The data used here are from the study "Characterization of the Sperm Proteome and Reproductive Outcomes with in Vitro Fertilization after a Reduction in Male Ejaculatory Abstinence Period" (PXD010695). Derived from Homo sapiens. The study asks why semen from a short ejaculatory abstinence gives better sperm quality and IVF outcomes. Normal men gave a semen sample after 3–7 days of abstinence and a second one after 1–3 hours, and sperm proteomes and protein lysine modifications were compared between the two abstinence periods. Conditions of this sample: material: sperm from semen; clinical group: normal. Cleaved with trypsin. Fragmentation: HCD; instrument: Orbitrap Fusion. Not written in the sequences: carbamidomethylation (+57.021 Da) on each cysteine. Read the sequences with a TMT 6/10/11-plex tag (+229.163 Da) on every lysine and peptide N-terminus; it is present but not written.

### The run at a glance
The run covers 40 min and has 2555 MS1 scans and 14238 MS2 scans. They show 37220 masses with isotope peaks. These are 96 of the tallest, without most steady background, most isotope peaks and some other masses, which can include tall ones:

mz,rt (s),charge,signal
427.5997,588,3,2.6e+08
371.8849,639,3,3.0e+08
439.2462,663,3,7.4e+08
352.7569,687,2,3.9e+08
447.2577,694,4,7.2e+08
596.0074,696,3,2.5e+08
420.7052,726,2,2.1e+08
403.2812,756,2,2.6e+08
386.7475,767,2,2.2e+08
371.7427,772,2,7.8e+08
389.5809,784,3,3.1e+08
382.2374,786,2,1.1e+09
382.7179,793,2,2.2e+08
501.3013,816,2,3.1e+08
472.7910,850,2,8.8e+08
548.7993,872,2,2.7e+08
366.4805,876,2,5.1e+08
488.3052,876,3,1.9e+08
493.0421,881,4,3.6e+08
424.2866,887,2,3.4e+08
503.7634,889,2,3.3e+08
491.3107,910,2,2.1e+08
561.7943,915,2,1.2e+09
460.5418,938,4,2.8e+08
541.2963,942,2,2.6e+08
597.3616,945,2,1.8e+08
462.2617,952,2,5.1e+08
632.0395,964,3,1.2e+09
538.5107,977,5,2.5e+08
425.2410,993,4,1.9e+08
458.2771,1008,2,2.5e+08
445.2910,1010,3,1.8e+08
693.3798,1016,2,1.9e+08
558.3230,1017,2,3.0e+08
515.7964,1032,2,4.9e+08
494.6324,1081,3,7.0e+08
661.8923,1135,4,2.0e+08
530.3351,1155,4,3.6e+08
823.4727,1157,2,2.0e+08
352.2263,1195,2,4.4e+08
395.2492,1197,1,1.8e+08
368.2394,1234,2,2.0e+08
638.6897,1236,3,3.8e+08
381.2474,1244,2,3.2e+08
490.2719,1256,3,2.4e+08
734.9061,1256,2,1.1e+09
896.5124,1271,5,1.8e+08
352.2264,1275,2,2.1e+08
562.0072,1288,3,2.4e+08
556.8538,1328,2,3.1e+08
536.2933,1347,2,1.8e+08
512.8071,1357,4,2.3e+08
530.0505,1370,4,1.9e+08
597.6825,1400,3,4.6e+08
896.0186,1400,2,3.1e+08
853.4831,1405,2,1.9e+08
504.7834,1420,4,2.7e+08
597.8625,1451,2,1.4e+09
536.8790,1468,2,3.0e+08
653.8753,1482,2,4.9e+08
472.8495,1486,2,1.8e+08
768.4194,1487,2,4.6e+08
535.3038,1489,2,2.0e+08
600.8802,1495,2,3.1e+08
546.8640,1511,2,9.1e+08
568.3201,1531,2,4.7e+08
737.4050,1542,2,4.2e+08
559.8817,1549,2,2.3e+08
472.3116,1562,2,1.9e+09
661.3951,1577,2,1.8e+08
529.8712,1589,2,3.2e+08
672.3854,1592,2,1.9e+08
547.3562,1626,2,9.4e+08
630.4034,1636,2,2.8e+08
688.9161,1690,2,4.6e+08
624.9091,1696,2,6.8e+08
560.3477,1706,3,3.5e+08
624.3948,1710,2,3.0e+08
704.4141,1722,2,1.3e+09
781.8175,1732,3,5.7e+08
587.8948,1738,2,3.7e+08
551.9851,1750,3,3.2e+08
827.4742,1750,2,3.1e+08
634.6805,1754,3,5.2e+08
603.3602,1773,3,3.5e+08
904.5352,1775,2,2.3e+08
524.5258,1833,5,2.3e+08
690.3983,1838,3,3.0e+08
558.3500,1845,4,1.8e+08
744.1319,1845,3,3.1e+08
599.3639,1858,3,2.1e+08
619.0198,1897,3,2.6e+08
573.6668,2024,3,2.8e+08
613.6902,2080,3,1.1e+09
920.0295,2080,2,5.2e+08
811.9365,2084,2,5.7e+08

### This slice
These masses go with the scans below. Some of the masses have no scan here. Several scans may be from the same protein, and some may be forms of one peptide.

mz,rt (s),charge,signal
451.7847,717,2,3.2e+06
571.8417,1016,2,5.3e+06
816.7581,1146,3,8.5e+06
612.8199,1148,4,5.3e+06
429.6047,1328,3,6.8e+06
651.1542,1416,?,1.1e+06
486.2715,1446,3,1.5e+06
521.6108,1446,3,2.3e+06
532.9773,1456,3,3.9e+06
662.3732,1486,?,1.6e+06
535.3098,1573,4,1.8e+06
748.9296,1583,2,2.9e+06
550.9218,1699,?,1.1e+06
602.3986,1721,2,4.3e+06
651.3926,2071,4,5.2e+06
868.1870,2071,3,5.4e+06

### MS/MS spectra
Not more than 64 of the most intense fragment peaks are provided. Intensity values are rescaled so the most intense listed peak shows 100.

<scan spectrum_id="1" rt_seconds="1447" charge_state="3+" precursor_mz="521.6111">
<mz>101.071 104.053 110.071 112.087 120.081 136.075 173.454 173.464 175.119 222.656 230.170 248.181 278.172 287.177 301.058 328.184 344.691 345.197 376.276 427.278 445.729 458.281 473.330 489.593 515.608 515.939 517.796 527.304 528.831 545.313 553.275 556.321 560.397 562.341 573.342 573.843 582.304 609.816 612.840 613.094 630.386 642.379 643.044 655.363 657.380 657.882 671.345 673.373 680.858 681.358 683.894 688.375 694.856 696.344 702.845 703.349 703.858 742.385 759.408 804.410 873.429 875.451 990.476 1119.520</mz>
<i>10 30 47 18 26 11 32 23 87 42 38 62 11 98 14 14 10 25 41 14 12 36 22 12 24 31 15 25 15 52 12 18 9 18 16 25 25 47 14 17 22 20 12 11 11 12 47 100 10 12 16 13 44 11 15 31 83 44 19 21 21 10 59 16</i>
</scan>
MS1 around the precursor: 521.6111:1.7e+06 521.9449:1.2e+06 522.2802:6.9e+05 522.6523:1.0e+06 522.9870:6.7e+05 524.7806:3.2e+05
Peptide candidates:
1. DLSQMADELRR (prob. 99%)
Ion assignments: 673.373 [b4], 287.177 [y4++], 175.119 [y1], 990.476 [b7], 545.313 [b3], 609.816 [y10++], 671.345 [y5-NH3], 694.856 [b10++], 742.385 [y6-NH3], 222.656 [y3++], 230.170 [intact tag], 458.281 [b2], 515.939 [p-NH3+++], 104.053 [imm M], 345.197 [b1], 527.304 [b3-H2O], 515.608 [p-H2O+++], 804.410 [b5], 873.429 [y7-NH3], 759.408 [y6], 556.321 [y4-NH3], 112.087 [imm R-NH3], 1119.520 [b8], 573.342 [y4], 427.278 [y3-NH3], 688.375 [y5], 553.275 [y9++], 445.729 [y7++], 655.363 [b4-H2O], 278.172 [y4-H2O++], 344.691 [y5++], 101.071 [imm Q], 875.451 [b6]

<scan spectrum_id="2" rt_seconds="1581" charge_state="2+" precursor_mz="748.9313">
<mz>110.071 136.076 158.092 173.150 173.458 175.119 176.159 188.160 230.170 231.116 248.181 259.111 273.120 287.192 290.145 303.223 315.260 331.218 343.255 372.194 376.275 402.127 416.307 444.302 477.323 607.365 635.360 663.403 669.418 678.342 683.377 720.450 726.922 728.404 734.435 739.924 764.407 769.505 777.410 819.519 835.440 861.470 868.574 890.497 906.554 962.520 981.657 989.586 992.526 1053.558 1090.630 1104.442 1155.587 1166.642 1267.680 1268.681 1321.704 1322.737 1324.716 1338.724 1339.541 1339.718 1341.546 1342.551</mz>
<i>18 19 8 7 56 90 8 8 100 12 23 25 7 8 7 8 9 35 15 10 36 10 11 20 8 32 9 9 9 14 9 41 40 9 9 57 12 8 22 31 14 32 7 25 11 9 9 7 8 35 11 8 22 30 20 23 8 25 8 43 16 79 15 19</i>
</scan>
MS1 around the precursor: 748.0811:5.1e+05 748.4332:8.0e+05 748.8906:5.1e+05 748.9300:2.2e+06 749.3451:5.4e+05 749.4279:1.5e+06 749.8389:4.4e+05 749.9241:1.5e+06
Peptide candidates:
1. TLYLVSTTVDR (prob. 99%)
Ion assignments: 230.170 [intact tag], 175.119 [y1], 739.924 [p-H2O++], 720.450 [b4], 331.218 [b1], 1053.558 [y9], 607.365 [b3], 819.519 [b5], 1166.642 [y10], 890.497 [y8], 1322.737 [b10], 777.410 [y7], 444.302 [b2], 136.076 [imm Y], 678.342 [y6], 1090.630 [b8-H2O], 906.554 [b6], 416.307 [a2], 158.092 [y1-NH3], 303.223 [a1], 989.586 [b7-H2O], 290.145 [y2], 273.120 [y2-NH3]
Apparently also in the isolation window: IYEEAWTK, 2+, precursor 749.42. Ions: 376.275 [y1], 477.323 [y2], 635.360 [b3], 663.403 [y3], 734.435 [y4], 764.407 [b4], 835.440 [b5], 992.526 [y6], 1155.587 [y7]

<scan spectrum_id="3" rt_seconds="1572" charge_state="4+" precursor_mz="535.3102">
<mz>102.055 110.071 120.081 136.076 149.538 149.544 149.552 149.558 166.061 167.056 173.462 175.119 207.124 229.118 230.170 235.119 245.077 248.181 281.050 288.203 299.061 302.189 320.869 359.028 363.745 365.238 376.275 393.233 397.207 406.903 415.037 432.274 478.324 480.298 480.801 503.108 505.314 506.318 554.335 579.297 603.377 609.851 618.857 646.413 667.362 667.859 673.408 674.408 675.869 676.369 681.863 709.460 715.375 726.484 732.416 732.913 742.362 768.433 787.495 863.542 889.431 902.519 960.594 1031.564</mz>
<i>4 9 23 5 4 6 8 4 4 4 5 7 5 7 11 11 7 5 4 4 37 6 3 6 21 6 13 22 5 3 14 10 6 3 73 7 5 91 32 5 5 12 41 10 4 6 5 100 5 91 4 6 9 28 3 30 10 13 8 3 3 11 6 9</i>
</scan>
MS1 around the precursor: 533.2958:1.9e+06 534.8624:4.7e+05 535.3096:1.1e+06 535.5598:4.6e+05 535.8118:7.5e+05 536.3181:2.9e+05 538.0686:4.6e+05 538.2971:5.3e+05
Peptide candidates:
1. YLPALDEFPHPPKR (prob. 99%)
Ion assignments: 674.408 [b4], 506.318 [b2], 676.369 [y9++], 480.801 [y6++], 618.857 [y8++], 554.335 [y7++], 732.913 [y10++], 726.484 [y4], 120.081 [imm F], 393.233 [b1], 363.745 [y4++], 768.433 [y11++], 609.851 [y8-H2O++], 230.170 [intact tag], 235.119 [internal PH], 902.519 [b6], 646.413 [a4], 432.274 [y5++], 1031.564 [b7], 110.071 [imm H], 787.495 [b5], 229.118 [internal LD], 175.119 [y1], 245.077 [internal DE], 709.460 [y4-NH3], 667.859 [y9-NH3++], 365.238 [a1], 960.594 [y6], 478.324 [a2], 207.124 [internal PH-CO], 136.076 [imm Y], 397.207 [internal PALD], 667.362 [y9-H2O++], 102.055 [imm E], 320.869 [y6+++], 863.542 [y5]

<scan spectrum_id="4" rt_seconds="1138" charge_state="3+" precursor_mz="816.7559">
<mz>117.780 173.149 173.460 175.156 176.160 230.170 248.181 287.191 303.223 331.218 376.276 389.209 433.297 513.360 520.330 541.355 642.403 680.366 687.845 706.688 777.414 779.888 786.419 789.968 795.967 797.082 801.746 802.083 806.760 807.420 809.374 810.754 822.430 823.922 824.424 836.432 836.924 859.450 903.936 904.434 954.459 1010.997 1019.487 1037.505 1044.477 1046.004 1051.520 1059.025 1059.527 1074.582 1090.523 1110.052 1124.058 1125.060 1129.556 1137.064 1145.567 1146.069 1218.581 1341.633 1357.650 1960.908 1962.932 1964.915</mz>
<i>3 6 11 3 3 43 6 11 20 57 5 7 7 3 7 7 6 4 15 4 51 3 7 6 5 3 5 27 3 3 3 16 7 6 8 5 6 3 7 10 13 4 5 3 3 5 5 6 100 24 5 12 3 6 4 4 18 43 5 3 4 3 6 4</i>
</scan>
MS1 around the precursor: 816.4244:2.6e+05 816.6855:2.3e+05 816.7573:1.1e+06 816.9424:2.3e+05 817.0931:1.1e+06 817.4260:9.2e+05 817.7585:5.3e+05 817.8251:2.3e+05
Peptide candidates:
1. TPLTCGCAQRPSIPCSGK (prob. 99%)
Ion assignments: 1059.527 [y17++], 331.218 [b1], 777.414 [y5], 230.170 [intact tag], 1074.582 [y8], 303.223 [a1], 810.754 [p-H2O+++], 687.845 [b10++], 954.459 [y15++], 904.434 [y14++ iso1], 824.424 [y13++ iso1], 389.209 [y5++], 541.355 [b3], 903.936 [y14++], 433.297 [y2], 520.330 [y3], 823.922 [y13++], 642.403 [b4], 376.276 [y1], 1218.581 [b9], 1090.523 [b8], 836.432 [b13++], 1019.487 [b7], 1357.650 [b10-NH3], 1010.997 [y16++], 706.688 [y17+++], 680.366 [y4], 779.888 [b12++], 859.450 [b6], 513.360 [a3]

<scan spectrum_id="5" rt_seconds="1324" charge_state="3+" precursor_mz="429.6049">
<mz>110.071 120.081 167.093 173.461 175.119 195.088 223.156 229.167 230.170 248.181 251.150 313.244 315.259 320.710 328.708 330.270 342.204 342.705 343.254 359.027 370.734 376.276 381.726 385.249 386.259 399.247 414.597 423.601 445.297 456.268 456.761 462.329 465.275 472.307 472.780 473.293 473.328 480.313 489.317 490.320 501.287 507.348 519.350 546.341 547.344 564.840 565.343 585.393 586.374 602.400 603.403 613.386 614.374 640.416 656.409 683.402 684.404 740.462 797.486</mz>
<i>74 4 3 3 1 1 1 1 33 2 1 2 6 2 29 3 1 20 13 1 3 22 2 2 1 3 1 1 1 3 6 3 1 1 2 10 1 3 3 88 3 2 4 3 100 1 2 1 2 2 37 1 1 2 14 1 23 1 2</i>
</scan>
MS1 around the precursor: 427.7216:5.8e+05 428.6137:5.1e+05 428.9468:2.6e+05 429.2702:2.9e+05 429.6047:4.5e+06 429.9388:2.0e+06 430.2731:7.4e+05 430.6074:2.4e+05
Peptide candidates:
1. LFGHLNK (prob. 99%)
Ion assignments: 547.344 [b3], 490.320 [b2], 110.071 [imm H], 603.403 [y3], 230.170 [intact tag], 684.404 [b4], 376.276 [y1], 342.705 [b4++], 656.409 [a4], 343.254 [b1], 473.293 [y2-NH3], 315.259 [a1], 120.081 [imm F], 519.350 [a3], 456.268 [b6++], 399.247 [b5++], 167.093 [internal GH-CO], 370.734 [y4++], 462.329 [a2], 586.374 [y3-NH3], 797.486 [b5], 472.780 [y6++], 223.156 [internal HL-CO], 740.462 [y4], 195.088 [internal GH], 423.601 [p-H2O+++], 251.150 [internal HL], 472.307 [b2-H2O], 585.393 [y3-H2O]

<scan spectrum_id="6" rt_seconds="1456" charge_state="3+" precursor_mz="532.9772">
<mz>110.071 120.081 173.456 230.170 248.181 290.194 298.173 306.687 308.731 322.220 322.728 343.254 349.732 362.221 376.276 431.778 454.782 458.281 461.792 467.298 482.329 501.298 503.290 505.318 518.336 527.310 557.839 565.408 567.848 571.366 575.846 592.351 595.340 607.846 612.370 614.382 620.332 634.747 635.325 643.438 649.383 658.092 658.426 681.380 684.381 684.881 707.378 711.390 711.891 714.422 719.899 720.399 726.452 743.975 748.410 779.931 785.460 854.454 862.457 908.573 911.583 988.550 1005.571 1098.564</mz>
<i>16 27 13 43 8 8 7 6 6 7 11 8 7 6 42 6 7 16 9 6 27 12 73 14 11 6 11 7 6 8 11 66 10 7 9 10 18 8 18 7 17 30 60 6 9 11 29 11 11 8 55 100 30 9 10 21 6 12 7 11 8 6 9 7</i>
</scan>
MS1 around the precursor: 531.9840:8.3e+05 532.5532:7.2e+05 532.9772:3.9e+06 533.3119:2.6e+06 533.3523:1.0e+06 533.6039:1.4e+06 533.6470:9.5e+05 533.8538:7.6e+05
Peptide candidates:
1. IRPFFDSEK (prob. 99%)
Ion assignments: 503.290 [b6++], 592.351 [y3], 230.170 [intact tag], 376.276 [y1], 726.452 [b4-NH3], 707.378 [y4], 482.329 [b2-NH3], 120.081 [imm F], 505.318 [y2], 1005.571 [b6], 343.254 [b1], 290.194 [b3-NH3++], 1098.564 [y7], 988.550 [b6-NH3]

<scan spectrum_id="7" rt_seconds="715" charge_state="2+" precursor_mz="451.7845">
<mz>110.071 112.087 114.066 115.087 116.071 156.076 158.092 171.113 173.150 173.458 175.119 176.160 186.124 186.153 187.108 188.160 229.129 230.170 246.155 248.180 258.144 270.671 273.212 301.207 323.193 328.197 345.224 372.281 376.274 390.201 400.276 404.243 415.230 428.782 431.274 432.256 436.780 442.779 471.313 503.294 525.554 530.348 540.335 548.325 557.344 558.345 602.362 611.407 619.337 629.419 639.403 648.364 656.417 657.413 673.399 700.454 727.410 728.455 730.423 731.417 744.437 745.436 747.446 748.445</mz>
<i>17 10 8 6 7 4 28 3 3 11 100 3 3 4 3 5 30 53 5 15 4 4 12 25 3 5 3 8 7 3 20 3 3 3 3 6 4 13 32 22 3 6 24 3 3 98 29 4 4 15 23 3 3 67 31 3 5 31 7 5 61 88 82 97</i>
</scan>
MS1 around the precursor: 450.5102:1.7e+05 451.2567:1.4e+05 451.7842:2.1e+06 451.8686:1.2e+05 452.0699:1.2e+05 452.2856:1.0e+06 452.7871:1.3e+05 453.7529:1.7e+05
Peptide candidates:
1. AVASVAR (prob. 98%)
Ion assignments: 175.119 [y1], 558.345 [b4], 657.413 [b5], 230.170 [intact tag], 471.313 [b3], 728.455 [b6], 229.129 [y2-NH3], 602.362 [y6], 158.092 [y1-NH3], 301.207 [b1], 540.335 [b4-H2O], 639.403 [b5-H2O], 503.294 [y5], 400.276 [b2], 629.419 [a5], 442.779 [p-H2O++], 273.212 [a1], 112.087 [imm R-NH3], 372.281 [a2], 530.348 [a4], 432.256 [y4], 246.155 [y2], 328.197 [y3-NH3], 258.144 [internal VAS], 700.454 [a6], 187.108 [internal SV], 171.113 [internal VA], 415.230 [y4-NH3], 345.224 [y3]

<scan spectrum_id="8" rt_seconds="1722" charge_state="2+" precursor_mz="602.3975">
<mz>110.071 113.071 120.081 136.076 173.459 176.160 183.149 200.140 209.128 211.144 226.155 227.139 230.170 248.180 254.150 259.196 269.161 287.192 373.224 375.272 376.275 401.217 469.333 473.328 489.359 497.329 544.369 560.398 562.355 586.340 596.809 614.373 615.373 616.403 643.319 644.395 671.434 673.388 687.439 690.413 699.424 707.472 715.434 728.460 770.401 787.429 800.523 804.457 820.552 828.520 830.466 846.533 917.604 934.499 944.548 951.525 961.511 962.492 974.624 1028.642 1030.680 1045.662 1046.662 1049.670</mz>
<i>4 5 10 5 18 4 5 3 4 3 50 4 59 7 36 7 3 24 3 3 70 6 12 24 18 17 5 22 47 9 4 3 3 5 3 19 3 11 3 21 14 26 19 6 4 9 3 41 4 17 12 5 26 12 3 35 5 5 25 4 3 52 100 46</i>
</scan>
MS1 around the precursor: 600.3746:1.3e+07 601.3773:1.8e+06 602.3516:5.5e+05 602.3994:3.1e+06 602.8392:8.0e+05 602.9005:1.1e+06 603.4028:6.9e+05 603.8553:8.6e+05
Peptide candidates:
1. GPIFALK (prob. 99%)
Ion assignments: 376.275 [y1], 230.170 [intact tag], 917.604 [y6], 707.472 [y4], 287.192 [b1], 560.398 [y3], 715.434 [b5], 644.395 [b4], 489.359 [y2], 497.329 [b3], 828.520 [b6], 469.333 [a3], 120.081 [imm F], 259.196 [a1], 616.403 [a4], 820.552 [y5], 687.439 [a5], 800.523 [a6]

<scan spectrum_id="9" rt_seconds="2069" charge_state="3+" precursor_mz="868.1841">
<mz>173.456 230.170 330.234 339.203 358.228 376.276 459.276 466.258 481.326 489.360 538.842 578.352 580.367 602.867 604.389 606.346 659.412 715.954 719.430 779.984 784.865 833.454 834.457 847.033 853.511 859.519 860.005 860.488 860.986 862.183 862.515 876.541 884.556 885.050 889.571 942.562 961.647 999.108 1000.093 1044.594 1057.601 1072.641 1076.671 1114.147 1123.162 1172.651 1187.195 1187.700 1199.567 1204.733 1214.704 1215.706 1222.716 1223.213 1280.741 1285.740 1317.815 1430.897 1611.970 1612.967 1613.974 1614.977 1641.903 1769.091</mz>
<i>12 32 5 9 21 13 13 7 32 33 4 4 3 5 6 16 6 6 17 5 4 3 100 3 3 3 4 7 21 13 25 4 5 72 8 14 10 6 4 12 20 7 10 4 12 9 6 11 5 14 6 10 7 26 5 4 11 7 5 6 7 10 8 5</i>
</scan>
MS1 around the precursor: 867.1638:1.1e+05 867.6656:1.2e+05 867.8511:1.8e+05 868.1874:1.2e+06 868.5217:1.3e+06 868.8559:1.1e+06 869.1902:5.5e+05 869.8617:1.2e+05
Peptide candidates:
1. QTFIDPLQLLQDKDLK (prob. 99%)
Ion assignments: 834.457 [b5], 885.050 [y11++], 489.360 [y2], 230.170 [intact tag], 481.326 [y4++], 862.515 [p-NH3+++], 358.228 [b1], 1057.601 [b14++], 719.430 [b4], 606.346 [b3], 1204.733 [y6], 942.562 [y12++], 459.276 [b2], 376.276 [y1], 862.183 [p-H2O+++], 1123.162 [y15++], 1044.594 [b7], 1187.700 [y6-NH3], 1317.815 [y7], 1076.671 [y5], 961.647 [y4], 1172.651 [b8], 339.203 [internal PLQ], 1641.903 [b12], 1430.897 [y8], 1072.641 [y14++], 715.954 [y8++], 604.389 [y3], 999.108 [y13++], 659.412 [y7++], 602.867 [y6++], 779.984 [y9++], 330.234 [a1], 1769.091 [y11], 1285.740 [b9], 1114.147 [b15++], 876.541 [y11-NH3++], 1000.093 [b13++], 538.842 [y5++], 578.352 [a3]

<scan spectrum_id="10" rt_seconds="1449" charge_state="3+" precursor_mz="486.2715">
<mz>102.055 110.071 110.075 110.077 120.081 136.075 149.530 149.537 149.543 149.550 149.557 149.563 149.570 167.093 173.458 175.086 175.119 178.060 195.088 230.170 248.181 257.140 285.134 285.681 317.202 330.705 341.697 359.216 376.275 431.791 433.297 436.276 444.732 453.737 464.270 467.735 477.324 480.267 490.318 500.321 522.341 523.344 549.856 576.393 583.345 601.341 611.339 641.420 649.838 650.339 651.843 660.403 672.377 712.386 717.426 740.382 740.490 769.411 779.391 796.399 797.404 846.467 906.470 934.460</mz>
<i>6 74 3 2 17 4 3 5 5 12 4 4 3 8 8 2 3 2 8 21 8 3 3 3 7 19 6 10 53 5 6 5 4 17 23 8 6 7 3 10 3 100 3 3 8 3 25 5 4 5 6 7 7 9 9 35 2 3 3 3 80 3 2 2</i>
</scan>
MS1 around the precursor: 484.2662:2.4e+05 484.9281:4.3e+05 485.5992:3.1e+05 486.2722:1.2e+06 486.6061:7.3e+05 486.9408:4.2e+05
Peptide candidates:
1. SFFEGHFK (prob. 99%)
Ion assignments: 523.344 [y2], 797.404 [b5], 110.071 [imm H], 376.275 [y1], 740.382 [b4], 611.339 [b3], 464.270 [b2], 230.170 [intact tag], 330.705 [y3++], 120.081 [imm F], 359.216 [y4++], 712.386 [a4], 717.426 [y4], 195.088 [internal GH], 167.093 [internal GH-CO], 467.735 [b6++], 583.345 [a3], 480.267 [p-H2O+++], 660.403 [y3], 317.202 [b1], 102.055 [imm E], 436.276 [a2], 257.140 [internal HF-CO], 779.391 [b5-H2O], 769.411 [a5], 846.467 [y5], 285.134 [internal HF], 906.470 [a6], 934.460 [b6]

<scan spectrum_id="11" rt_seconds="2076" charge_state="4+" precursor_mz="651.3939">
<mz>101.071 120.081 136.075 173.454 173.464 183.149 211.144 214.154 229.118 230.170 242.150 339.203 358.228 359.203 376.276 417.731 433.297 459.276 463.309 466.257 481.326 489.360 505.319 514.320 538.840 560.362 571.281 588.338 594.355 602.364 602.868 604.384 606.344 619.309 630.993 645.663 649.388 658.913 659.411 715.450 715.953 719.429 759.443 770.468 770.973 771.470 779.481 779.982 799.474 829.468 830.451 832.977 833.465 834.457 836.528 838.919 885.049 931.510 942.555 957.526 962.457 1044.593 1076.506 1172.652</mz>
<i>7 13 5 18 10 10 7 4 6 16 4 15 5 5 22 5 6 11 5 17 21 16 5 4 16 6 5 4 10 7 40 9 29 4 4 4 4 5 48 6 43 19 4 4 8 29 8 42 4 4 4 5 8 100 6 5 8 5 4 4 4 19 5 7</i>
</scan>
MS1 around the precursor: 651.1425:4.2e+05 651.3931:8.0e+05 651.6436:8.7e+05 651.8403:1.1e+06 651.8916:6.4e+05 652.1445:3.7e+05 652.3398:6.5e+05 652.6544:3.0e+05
Same neutral mass as scan 9, in a different charge state and at about the same time. The peaks in common include scan 9's y4++, y5++, y6++, y7++, y8++, y9++, y11++ and y12++.
Peptide candidates:
1. QTFIDPLQLLQDKDLK (prob. 99%)
Ion assignments: 834.457 [b5], 659.411 [y7++], 715.953 [y8++], 779.982 [y9++], 602.868 [y6++], 771.470 [y9-NH3++], 606.344 [b3], 376.276 [y1], 481.326 [y4++], 1044.593 [b7], 719.429 [b4], 538.840 [y5++], 230.170 [intact tag], 489.360 [y2], 339.203 [internal PLQ], 120.081 [imm F], 459.276 [b2], 183.149 [internal PL-CO], 594.355 [y6-NH3++], 604.384 [y3], 770.973 [y9-H2O++], 885.049 [y11++], 211.144 [internal PL], 101.071 [imm Q], 1172.652 [b8], 836.528 [y10++], 229.118 [internal ID], 358.228 [b1], 931.510 [b6], 242.150 [internal LQ], 942.555 [y12++], 214.154 [internal LQ-CO], 588.338 [b3-H2O]

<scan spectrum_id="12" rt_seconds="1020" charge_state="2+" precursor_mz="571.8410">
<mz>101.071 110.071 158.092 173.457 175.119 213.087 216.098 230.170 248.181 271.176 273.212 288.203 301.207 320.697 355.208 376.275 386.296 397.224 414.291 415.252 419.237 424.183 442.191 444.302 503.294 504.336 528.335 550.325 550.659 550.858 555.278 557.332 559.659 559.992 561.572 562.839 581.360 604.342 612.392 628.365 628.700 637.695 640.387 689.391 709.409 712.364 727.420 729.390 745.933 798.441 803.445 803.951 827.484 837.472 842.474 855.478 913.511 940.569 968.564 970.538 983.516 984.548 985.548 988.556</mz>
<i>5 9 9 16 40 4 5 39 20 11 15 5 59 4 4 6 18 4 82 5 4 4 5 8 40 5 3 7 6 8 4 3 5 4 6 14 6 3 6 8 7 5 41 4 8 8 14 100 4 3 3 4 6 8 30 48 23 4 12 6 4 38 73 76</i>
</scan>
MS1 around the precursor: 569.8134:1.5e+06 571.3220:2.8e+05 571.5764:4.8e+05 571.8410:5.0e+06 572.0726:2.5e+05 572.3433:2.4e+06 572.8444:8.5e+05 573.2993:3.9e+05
Peptide candidates:
1. AIPESQIR (prob. 99%)
Ion assignments: 729.390 [y6], 414.291 [b2], 301.207 [b1], 855.478 [b6], 640.387 [b4], 175.119 [y1], 503.294 [y4], 230.170 [intact tag], 842.474 [y7], 386.296 [a2], 273.212 [a1], 727.420 [b5], 562.839 [p-H2O++], 968.564 [b7], 271.176 [y2-NH3], 158.092 [y1-NH3], 709.409 [b5-H2O], 712.364 [y6-NH3], 837.472 [b6-H2O], 612.392 [a4], 827.484 [a6], 442.191 [internal PESQ], 288.203 [y2], 101.071 [imm Q], 216.098 [internal SQ], 555.278 [internal PESQI], 940.569 [a7]

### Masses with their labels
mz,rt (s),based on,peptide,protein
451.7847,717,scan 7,AVASVAR,GEMIN4
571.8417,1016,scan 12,AIPESQIR,GEMIN4
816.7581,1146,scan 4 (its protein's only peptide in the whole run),TPLTCGCAQRPSIPCSGK,SPMIP5 (rests on one peptide)
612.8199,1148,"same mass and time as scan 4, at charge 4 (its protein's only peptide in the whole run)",TPLTCGCAQRPSIPCSGK,SPMIP5 (rests on one peptide)
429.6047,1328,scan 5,LFGHLNK,MROH1
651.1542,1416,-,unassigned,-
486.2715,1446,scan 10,SFFEGHFK,GEMIN4
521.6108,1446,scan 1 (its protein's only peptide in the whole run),DLSQMADELRR,NAA11 (rests on one peptide)
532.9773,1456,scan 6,IRPFFDSEK,MROH1
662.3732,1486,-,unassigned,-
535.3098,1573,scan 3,YLPALDEFPHPPKR,GEMIN4
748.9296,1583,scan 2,TLYLVSTTVDR,MROH1
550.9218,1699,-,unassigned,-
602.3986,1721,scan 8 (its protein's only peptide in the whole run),GPIFALK,TBL1Y (or a close relative) (rests on one peptide)
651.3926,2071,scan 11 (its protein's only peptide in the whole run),QTFIDPLQLLQDKDLK,SH3GL3 (rests on one peptide)
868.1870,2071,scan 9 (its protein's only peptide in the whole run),QTFIDPLQLLQDKDLK,SH3GL3 (rests on one peptide)

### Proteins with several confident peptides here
- Scans 2, 5 and 6: 3 peptides of Maestro heat-like repeat-containing protein family member 1 (MROH1, Q8NDA8). These scans cover residues 469-479, 1454-1462 and 1472-1478 of its 1641 residues.
- Scans 3, 7, 10 and 12: 4 peptides of Gem-associated protein 4 (GEMIN4, P57678). These scans cover residues 189-202, 470-477, 545-551 and 776-783 of its 1058 residues.